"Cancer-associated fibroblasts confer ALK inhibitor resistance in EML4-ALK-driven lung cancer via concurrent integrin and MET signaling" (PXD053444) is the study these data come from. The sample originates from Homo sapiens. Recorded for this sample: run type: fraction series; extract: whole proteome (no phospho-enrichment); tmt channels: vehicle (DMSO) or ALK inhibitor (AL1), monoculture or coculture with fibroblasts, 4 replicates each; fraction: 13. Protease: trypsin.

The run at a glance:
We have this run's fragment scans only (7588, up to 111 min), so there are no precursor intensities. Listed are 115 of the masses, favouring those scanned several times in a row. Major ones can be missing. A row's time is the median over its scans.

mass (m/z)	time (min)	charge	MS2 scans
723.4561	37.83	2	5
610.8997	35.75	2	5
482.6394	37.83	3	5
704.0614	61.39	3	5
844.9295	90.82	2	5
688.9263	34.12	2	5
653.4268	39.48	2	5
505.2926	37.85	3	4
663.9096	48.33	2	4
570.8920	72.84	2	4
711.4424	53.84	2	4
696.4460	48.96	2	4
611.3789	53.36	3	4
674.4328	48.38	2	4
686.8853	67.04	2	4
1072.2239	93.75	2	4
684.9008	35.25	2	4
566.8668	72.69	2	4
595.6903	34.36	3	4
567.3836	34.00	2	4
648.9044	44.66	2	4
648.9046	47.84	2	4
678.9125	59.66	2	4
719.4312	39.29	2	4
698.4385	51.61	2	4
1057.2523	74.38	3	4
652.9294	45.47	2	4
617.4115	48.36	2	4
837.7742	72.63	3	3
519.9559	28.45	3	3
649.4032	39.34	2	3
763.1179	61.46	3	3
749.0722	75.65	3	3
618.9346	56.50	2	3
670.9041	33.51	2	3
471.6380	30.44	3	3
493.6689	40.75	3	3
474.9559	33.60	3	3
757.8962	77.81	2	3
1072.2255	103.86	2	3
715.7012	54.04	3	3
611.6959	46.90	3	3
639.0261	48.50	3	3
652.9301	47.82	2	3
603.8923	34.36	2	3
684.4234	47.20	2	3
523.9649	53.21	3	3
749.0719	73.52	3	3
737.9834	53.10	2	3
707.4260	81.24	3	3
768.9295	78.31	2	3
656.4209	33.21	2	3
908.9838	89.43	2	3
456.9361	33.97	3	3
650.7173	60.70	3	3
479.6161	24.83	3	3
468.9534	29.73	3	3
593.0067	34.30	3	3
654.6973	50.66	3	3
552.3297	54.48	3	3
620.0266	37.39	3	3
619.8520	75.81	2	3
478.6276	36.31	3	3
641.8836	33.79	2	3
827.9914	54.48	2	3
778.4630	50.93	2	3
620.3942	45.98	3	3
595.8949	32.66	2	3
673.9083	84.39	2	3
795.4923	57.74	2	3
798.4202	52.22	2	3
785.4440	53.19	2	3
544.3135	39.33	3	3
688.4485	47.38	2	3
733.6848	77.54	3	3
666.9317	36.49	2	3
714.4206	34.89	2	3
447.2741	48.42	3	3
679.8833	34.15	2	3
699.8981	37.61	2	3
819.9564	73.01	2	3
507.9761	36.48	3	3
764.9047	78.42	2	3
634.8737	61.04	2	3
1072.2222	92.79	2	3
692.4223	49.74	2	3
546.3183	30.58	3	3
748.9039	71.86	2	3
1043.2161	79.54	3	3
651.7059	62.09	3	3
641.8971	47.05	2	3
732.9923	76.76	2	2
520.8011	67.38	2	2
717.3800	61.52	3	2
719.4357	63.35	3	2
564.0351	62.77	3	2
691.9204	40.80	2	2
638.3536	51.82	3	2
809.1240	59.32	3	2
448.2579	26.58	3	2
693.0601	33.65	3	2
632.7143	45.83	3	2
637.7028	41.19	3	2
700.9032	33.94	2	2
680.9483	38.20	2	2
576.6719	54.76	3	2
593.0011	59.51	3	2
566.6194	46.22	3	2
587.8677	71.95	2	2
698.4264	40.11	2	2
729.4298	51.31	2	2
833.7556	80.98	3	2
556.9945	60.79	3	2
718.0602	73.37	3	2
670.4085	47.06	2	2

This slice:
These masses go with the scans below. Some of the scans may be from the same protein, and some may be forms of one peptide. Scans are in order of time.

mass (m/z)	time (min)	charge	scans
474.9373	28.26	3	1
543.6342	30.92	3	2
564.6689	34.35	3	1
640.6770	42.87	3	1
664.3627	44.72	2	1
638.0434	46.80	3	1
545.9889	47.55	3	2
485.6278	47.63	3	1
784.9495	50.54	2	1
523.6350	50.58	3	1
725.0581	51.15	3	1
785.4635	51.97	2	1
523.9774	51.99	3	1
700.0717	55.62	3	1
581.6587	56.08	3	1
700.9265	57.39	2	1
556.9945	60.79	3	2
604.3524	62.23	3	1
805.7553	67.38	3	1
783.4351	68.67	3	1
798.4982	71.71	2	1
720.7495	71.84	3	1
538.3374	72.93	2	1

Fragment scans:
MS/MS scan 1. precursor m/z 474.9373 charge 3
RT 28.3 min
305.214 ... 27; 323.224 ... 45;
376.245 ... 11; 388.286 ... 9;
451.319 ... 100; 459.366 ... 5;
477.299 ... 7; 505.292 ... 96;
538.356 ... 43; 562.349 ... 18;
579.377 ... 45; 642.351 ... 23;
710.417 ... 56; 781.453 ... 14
Annotated peaks: 451.32 [y1+]; 579.38 [y2+]; 710.42 [y3+]; 781.45 [y4+]; 505.29 [b2+]; 642.35 [b3+]; 562.35 [y2-NH3+]; 477.30 [a2+]; 305.21 [cleaved tag]
Top hit: (tmtpro)-AEHAMQK(tmtpro), probability 99%

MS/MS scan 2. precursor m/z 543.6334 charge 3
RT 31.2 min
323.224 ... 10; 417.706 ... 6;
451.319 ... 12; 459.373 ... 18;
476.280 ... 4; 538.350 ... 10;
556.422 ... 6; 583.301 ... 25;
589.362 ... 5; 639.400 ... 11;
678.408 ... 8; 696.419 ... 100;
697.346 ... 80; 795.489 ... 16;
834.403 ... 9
Annotated peaks: 451.32 [y1+]; 538.35 [y2+]; 639.40 [y3+]; 696.42 [y4+]; 795.49 [y5+]; 583.30 [b2+]; 697.35 [b3+]; 834.40 [b4+]; 417.71 [b4++]; 678.41 [y4-H2O+]
Top hit: (tmtpro)-YDNHVGTSK(tmtpro), probability 99%

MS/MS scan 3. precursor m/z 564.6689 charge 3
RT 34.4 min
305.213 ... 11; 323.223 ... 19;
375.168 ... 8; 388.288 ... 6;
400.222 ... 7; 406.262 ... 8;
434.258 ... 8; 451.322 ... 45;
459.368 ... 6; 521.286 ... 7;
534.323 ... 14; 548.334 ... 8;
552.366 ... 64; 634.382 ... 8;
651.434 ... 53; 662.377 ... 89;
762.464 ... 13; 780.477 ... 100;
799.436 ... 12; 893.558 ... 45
Annotated peaks: 451.32 [y1+]; 552.37 [y2+]; 651.43 [y3+]; 780.48 [y4+]; 893.56 [y5+]; 406.26 [b1+]; 534.32 [b2+]; 662.38 [b3+]; 799.44 [b4+]; 400.22 [b4++]; 521.29 [b6++]; 762.46 [y4-H2O+]; 634.38 [a3+]; 305.21 [cleaved tag]
Top hit: (tmtpro)-TQQHLEVTK(tmtpro), probability 99%

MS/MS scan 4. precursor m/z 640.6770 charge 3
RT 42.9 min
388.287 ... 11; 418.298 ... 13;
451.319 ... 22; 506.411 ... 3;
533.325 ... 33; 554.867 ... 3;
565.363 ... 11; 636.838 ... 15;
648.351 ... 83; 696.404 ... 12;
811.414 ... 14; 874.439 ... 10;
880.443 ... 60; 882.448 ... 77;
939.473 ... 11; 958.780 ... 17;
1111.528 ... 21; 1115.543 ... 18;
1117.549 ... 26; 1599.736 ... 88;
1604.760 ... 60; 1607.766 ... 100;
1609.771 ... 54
Annotated peaks: 451.32 [y1+]; 565.36 [y2+]; 696.40 [y3+]; 636.84 [y7++]; 418.30 [b1+]; 533.33 [b2+]; 648.35 [b3+]; 811.41 [b4+]; 939.47 [b5+]
Top hit: (tmtpro)-LDDYQERMNK(tmtpro), probability 99%

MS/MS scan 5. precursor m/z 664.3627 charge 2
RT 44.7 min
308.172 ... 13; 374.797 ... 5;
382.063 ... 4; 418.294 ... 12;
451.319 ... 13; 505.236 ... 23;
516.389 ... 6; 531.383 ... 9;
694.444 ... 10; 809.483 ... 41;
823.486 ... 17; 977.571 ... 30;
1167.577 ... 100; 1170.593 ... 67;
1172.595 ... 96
Annotated peaks: 505.24 [y4+]; 418.29 [b1+]; 531.38 [b2+]; 694.44 [b3+]; 823.49 [b4+]
Top hit: (tmtpro)-LLYESRDQ, probability 98%

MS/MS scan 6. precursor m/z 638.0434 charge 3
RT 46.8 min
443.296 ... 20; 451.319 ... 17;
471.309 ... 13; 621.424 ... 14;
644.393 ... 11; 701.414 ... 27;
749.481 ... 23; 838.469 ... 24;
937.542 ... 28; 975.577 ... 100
Annotated peaks: 451.32 [y1+]; 621.42 [y3+]; 749.48 [y5+]; 975.58 [y7+]; 644.39 [b3+]; 701.41 [b4+]; 838.47 [b5+]; 937.54 [b6+]
Top hit: (tmtpro)-LPEGHVPEGAGLK(tmtpro), probability 99%

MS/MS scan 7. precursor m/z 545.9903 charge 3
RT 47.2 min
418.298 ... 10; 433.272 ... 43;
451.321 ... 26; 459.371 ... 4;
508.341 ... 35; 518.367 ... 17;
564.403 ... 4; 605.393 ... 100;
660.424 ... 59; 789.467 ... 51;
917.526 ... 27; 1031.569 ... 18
Annotated peaks: 451.32 [y1+]; 508.34 [y2+]; 605.39 [y3+]; 660.42 [b3+]; 789.47 [b4+]; 917.53 [b5+]; 1031.57 [b6+]
Top hit: (tmtpro)-ELLEQNPGK(tmtpro), probability 98%

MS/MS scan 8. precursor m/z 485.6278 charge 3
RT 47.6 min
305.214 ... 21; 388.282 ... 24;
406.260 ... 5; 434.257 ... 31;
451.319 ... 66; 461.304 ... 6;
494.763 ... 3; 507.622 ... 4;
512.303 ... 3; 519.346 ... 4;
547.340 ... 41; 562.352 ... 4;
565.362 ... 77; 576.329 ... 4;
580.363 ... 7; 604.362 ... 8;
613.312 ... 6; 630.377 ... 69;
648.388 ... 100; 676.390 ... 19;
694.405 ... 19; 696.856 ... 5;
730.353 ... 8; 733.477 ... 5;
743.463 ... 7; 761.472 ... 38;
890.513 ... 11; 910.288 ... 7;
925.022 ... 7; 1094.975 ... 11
Annotated peaks: 451.32 [y1+]; 565.36 [y2+]; 694.41 [y3+]; 434.26 [b1+]; 547.34 [b2+]; 648.39 [b3+]; 761.47 [b4+]; 890.51 [b5+]; 676.39 [y3-H2O+]; 630.38 [b3-H2O+]; 743.46 [b4-H2O+]; 406.26 [a1+]; 519.35 [a2+]; 733.48 [a4+]; 305.21 [cleaved tag]
Top hit: (tmtpro)-EITLENK(tmtpro), probability 99%

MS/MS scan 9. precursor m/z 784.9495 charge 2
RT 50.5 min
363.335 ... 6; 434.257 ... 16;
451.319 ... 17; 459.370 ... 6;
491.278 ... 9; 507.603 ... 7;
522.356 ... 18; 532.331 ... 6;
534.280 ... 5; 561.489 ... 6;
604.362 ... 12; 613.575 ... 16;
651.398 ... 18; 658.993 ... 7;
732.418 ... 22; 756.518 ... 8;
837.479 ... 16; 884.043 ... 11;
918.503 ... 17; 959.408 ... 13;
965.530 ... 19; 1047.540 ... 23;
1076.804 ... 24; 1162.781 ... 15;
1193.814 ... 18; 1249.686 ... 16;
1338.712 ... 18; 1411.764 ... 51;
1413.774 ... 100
Annotated peaks: 451.32 [y1+]; 522.36 [y2+]; 651.40 [y3+]; 837.48 [y4+]; 965.53 [y5+]; 434.26 [b1+]; 491.28 [b2+]; 604.36 [b3+]; 732.42 [b4+]; 918.50 [b5+]; 1047.54 [b6+]
Top hit: (tmtpro)-EGIQWEAK(tmtpro), probability 99%

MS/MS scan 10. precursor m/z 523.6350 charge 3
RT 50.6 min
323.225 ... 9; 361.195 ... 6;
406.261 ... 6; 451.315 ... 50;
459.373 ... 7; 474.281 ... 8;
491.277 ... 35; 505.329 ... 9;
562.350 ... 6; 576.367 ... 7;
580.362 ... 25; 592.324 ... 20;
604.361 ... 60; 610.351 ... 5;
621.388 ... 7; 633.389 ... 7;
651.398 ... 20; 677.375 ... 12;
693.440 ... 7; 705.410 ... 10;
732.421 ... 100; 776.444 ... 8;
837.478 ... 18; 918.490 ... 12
The same neutral mass as scan 9, at another charge and at about the same time. Shared peaks include scan 9's b2+, b3+, b4+, b5+, y1+, y3+ and y4+.
Annotated peaks: 451.32 [y1+]; 651.40 [y3+]; 837.48 [y4+]; 491.28 [b2+]; 604.36 [b3+]; 732.42 [b4+]; 918.49 [b5+]; 505.33 [y2-NH3+]; 633.39 [y3-H2O+]; 406.26 [a1+]; 576.37 [a3+]
Top hit: (tmtpro)-EGIQWEAK(tmtpro), probability 90% or (tmtpro)-EGIQWAEK(tmtpro), probability 5%
These differ by one swap of neighbours.

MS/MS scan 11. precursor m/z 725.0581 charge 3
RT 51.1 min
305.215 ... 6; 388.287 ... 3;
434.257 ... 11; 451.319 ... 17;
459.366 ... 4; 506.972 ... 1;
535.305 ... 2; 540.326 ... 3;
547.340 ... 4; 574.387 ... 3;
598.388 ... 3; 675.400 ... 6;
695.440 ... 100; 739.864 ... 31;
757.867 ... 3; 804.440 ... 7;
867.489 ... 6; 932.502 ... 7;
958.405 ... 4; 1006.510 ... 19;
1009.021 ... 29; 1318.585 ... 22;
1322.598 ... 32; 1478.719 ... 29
Annotated peaks: 451.32 [y1+]; 598.39 [y2+]; 695.44 [y3+]; 867.49 [y5+]; 434.26 [b1+]; 547.34 [b2+]; 675.40 [b3+]; 804.44 [b4+]; 932.50 [b5+]; 1478.72 [b10+]; 739.86 [b10++]; 305.22 [cleaved tag]
Top hit: (tmtpro)-ELQEQMSRGDPFK(tmtpro), probability 99%

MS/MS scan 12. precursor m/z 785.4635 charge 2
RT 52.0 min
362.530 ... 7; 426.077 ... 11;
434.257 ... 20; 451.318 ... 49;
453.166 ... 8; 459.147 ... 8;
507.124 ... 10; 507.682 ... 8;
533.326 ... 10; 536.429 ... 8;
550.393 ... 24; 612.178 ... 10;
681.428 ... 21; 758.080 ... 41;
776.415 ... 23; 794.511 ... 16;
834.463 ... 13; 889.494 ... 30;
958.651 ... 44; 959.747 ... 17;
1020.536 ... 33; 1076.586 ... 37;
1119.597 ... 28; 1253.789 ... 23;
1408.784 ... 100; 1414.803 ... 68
Annotated peaks: 451.32 [y1+]; 550.39 [y2+]; 681.43 [y3+]; 794.51 [y4+]; 434.26 [b1+]; 533.33 [b2+]; 776.42 [b4+]; 889.49 [b5+]; 1020.54 [b6+]; 1119.60 [b7+]
Top hit: (tmtpro)-EVNEIMVK(tmtpro), probability 99%

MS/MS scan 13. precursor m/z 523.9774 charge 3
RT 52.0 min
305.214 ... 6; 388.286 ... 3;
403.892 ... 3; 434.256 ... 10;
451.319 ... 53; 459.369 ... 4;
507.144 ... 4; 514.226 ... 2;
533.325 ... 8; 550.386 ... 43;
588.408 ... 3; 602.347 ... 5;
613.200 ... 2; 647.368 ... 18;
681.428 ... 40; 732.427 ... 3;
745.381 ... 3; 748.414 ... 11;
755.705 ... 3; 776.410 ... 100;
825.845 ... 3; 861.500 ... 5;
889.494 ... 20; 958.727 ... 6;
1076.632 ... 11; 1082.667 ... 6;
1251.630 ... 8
Same neutral mass as scan 12, in a different charge state and at about the same time. The peaks in common include that scan's b1+, b2+, b4+, b5+, y1+, y2+ and y3+.
Annotated peaks: 451.32 [y1+]; 550.39 [y2+]; 681.43 [y3+]; 434.26 [b1+]; 533.33 [b2+]; 647.37 [b3+]; 776.41 [b4+]; 889.49 [b5+]; 748.41 [a4+]; 861.50 [a5+]; 305.21 [cleaved tag]
Top hit: (tmtpro)-EVNEIMVK(tmtpro), probability 99%

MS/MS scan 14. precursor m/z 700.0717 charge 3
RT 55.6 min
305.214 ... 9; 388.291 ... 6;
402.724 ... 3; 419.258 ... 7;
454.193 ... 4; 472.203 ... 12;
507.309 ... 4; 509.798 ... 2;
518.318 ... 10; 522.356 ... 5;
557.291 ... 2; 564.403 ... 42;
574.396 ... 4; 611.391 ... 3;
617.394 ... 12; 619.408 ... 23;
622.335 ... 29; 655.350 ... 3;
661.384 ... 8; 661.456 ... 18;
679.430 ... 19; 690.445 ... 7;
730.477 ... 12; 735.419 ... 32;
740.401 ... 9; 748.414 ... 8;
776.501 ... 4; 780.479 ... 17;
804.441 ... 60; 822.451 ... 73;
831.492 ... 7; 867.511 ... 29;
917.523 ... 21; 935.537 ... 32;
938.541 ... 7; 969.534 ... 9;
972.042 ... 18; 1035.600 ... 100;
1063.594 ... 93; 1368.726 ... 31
Annotated peaks: 564.40 [y2+]; 679.43 [y3+]; 780.48 [y4+]; 867.51 [y5+]; 938.54 [y6+]; 1035.60 [y7+]; 507.31 [b2+]; 622.34 [b3+]; 735.42 [b4+]; 822.45 [b5+]; 935.54 [b6+]; 1063.59 [b7+]; 804.44 [b5-H2O+]; 917.52 [b6-H2O+]; 472.20 [PASTD internal]; 305.21 [cleaved tag]
Top hit: (tmtpro)-TTDLSIQPASTDLK(tmtpro), probability 90%

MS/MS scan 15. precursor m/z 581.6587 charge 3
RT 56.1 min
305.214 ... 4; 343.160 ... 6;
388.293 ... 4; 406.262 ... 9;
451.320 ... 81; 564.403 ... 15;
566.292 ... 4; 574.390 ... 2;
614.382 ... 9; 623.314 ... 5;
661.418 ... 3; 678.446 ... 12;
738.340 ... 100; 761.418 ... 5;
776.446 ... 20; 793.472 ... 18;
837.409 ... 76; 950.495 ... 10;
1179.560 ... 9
Annotated peaks: 451.32 [y1+]; 564.40 [y2+]; 678.45 [y3+]; 793.47 [y4+]; 406.26 [b1+]; 566.29 [b2+]; 623.31 [b3+]; 738.34 [b4+]; 837.41 [b5+]; 950.50 [b6+]; 1179.56 [b8+]; 661.42 [y3-NH3+]; 776.45 [y4-NH3+]; 343.16 [LDN internal]; 305.21 [cleaved tag]
Top hit: (tmtpro)-TC(cam)GDVLDNLK(tmtpro), probability 99%

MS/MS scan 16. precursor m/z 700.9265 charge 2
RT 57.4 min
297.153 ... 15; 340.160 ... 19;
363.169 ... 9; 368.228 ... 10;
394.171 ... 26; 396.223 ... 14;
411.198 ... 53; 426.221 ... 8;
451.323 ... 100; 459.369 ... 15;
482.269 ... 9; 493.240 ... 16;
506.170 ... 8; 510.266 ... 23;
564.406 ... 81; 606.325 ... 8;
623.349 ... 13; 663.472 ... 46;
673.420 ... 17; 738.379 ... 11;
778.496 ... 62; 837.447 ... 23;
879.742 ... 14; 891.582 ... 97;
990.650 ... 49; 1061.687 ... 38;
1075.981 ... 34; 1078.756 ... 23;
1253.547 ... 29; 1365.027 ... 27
Annotated peaks: 451.32 [y1+]; 564.41 [y2+]; 663.47 [y3+]; 778.50 [y4+]; 891.58 [y5+]; 990.65 [y6+]; 1061.69 [y7+]; 340.16 [b3+]; 411.20 [b4+]; 510.27 [b5+]; 623.35 [b6+]; 738.38 [b7+]; 837.45 [b8+]; 394.17 [b4-NH3+]; 493.24 [b5-NH3+]; 606.33 [b6-NH3+]; 482.27 [a5+]; 297.15 [PQA internal]; 396.22 [PQAV internal]
Top hit: NPQAVLDVLK(tmtpro), probability 99%

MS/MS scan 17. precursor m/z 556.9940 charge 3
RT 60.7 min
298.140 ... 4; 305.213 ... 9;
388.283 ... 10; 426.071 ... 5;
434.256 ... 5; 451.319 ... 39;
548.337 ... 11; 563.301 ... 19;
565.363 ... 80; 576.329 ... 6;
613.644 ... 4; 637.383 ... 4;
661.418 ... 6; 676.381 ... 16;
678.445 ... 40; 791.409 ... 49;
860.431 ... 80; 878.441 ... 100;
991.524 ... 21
Annotated peaks: 451.32 [y1+]; 565.36 [y2+]; 678.45 [y3+]; 434.26 [b1+]; 563.30 [b2+]; 676.38 [b3+]; 791.41 [b4+]; 878.44 [b5+]; 991.52 [b6+]; 548.34 [y2-NH3+]; 661.42 [y3-NH3+]; 860.43 [b5-H2O+]; 305.21 [cleaved tag]
Top hit: (tmtpro)-EEIDSILNK(tmtpro), probability 99%

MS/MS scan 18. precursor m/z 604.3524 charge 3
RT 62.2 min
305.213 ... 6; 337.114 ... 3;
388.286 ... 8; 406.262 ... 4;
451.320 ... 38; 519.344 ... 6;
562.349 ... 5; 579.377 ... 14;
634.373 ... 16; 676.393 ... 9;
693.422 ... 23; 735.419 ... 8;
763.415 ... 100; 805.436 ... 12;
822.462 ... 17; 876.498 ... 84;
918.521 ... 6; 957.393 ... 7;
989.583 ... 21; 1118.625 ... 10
Annotated peaks: 451.32 [y1+]; 579.38 [y2+]; 693.42 [y3+]; 822.46 [y4+]; 406.26 [b1+]; 519.34 [b2+]; 634.37 [b3+]; 763.42 [b4+]; 876.50 [b5+]; 989.58 [b6+]; 1118.63 [b7+]; 562.35 [y2-NH3+]; 676.39 [y3-NH3+]; 805.44 [y4-NH3+]; 918.52 [y5-NH3+]; 735.42 [a4+]; 305.21 [cleaved tag]
Top hit: (tmtpro)-TLDEILENQK(tmtpro), probability 99%

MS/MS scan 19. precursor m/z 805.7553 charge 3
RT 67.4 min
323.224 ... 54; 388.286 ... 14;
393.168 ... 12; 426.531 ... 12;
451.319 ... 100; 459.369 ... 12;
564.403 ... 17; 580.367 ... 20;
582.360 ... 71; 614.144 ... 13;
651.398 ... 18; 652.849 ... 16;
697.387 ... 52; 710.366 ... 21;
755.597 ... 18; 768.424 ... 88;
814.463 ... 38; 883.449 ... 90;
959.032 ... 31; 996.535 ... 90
Annotated peaks: 451.32 [y1+]; 582.36 [y2+]; 697.39 [y3+]; 768.42 [y4+]; 883.45 [y5+]; 996.54 [y6+]; 652.85 [b9++]; 710.37 [b10++]
Top hit: (tmtpro)-LRDLQGAMDDLDADMK(tmtpro), probability 90%

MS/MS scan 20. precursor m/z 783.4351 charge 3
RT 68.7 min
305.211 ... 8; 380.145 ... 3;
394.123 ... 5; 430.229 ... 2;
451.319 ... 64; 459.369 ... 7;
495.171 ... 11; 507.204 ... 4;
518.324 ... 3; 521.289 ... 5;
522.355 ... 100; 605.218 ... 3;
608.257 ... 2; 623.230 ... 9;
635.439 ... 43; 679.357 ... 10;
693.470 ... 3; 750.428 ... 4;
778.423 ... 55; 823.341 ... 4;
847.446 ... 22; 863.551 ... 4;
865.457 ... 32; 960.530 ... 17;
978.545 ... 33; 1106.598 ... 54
Annotated peaks: 451.32 [y1+]; 522.36 [y2+]; 635.44 [y3+]; 863.55 [y5+]; 521.29 [b2+]; 679.36 [b4+]; 778.42 [b5+]; 865.46 [b6+]; 978.55 [b7+]; 1106.60 [b8+]; 847.45 [b6-H2O+]; 960.53 [b7-H2O+]; 750.43 [a5+]; 380.15 [TYD internal]; 394.12 [YDD internal]; 430.23 [SLQT internal]; 495.17 [TYDD internal]; 507.20 [YDDL internal]; 305.21 [cleaved tag]
Top hit: (tmtpro)-TDTGVSLQTYDDLLAK(tmtpro), probability 99%

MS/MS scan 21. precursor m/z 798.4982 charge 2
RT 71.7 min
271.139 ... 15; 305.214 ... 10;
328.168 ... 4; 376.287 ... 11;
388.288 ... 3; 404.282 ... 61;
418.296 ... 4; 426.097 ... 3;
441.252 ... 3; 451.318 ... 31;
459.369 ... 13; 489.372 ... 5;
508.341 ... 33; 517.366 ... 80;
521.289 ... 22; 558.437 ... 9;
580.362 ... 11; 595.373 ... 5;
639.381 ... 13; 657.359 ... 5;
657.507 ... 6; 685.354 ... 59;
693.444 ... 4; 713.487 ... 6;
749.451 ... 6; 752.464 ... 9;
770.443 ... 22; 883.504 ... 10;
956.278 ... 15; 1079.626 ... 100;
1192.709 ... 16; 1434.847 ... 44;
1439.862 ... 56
Annotated peaks: 451.32 [y1+]; 508.34 [y2+]; 639.38 [y3+]; 752.46 [y4+]; 883.50 [y5+]; 1079.63 [y7+]; 1192.71 [y8+]; 404.28 [b1+]; 517.37 [b2+]; 713.49 [b4+]; 376.29 [a1+]; 489.37 [a2+]; 328.17 [PVM internal]; 441.25 [IPVM internal]; 305.21 [cleaved tag]
Top hit: (tmtpro)-VIPVMLMGK(tmtpro), probability 99%

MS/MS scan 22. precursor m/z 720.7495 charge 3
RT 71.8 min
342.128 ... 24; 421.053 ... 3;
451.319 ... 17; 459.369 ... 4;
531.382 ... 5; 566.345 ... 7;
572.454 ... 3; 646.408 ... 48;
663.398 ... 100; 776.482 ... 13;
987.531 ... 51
Annotated peaks: 451.32 [y1+]; 566.35 [y2+]; 663.40 [y3+]; 776.48 [y4+]; 531.38 [b2+]; 646.41 [b3+]; 987.53 [b6+]; 342.13 [DPE internal]
Top hit: (tmtpro)-LLDPEDVAVQLPDK(tmtpro), probability 99%

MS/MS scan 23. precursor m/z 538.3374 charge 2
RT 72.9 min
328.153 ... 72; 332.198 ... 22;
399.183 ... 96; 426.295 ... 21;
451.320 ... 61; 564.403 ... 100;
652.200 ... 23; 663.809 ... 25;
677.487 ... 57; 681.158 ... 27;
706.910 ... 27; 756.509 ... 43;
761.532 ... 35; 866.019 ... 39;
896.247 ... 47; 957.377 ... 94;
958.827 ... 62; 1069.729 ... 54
Annotated peaks: 451.32 [y1+]; 564.40 [y2+]; 677.49 [y3+]; 399.18 [b4+]
Top hit: (ac)-DIAGLLK(tmtpro), probability 80% or (ac)-DLAGLLK(tmtpro), probability 10%
Mass alone cannot separate the I and L versions.

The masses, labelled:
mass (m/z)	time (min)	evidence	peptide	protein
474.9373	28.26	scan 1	(tmtpro)-AEHAMQK(tmtpro)	UTRN
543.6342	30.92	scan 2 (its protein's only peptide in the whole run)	(tmtpro)-YDNHVGTSK(tmtpro)	CGN (rests on one peptide)
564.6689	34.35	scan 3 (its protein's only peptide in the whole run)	(tmtpro)-TQQHLEVTK(tmtpro)	RUFY2 (rests on one peptide)
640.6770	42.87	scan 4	(tmtpro)-LDDYQERMNK(tmtpro)	CAPRIN1
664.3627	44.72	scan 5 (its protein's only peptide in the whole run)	(tmtpro)-LLYESRDQ	ZFYVE21 (rests on one peptide)
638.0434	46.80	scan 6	(tmtpro)-LPEGHVPEGAGLK(tmtpro)	AHNAK2
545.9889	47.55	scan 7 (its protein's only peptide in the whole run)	(tmtpro)-ELLEQNPGK(tmtpro)	TBC1D10B (rests on one peptide)
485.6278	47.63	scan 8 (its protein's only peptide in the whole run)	(tmtpro)-EITLENK(tmtpro)	ATG3 (rests on one peptide)
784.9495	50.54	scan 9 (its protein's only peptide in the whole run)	(tmtpro)-EGIQWEAK(tmtpro)	CHD4 (rests on one peptide)
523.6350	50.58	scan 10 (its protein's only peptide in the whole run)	(tmtpro)-EGIQWEAK(tmtpro)	CHD4 (rests on one peptide)
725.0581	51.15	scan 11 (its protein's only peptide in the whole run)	(tmtpro)-ELQEQMSRGDPFK(tmtpro)	BZW1 (rests on one peptide)
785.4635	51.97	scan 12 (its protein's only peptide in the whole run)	(tmtpro)-EVNEIMVK(tmtpro)	ALDH1L2 (rests on one peptide)
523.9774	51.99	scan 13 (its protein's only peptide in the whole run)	(tmtpro)-EVNEIMVK(tmtpro)	ALDH1L2 (rests on one peptide)
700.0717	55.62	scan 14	(tmtpro)-TTDLSIQPASTDLK(tmtpro)	AHNAK2
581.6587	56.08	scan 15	(tmtpro)-TC(cam)GDVLDNLK(tmtpro)	SMS
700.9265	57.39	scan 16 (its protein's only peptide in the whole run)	NPQAVLDVLK(tmtpro)	PAK2 (or a close relative) (rests on one peptide)
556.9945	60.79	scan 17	(tmtpro)-EEIDSILNK(tmtpro)	SMS
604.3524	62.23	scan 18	(tmtpro)-TLDEILENQK(tmtpro)	UTRN
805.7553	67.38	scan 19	(tmtpro)-LRDLQGAMDDLDADMK(tmtpro)	UTRN
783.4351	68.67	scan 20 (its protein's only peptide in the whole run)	(tmtpro)-TDTGVSLQTYDDLLAK(tmtpro)	GDF15 (rests on one peptide)
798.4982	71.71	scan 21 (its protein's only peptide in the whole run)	(tmtpro)-VIPVMLMGK(tmtpro)	SLC35B2 (rests on one peptide)
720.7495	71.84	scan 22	(tmtpro)-LLDPEDVAVQLPDK(tmtpro)	UTRN
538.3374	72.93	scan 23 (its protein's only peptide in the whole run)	(ac)-DIAGLLK(tmtpro) (I or L uncertain)	ARHGAP11A (or a close relative) (rests on one peptide)

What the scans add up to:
- Scans 1, 18, 19 and 22: 4 peptides of Utrophin (UTRN, P46939). These scans cover residues 227-240, 952-961, 2103-2109 and 2693-2708 of its 3433 residues.
- Scans 6 and 14: 2 peptides of Protein AHNAK2 (AHNAK2, Q8IVF2). These scans cover residues 1043-1056 and 2056-2068 of its 5795 residues.
- Scans 15 and 17: 2 peptides of Spermine synthase (SMS, P52788). These scans cover residues 84-92 and 236-245 of its 366 residues.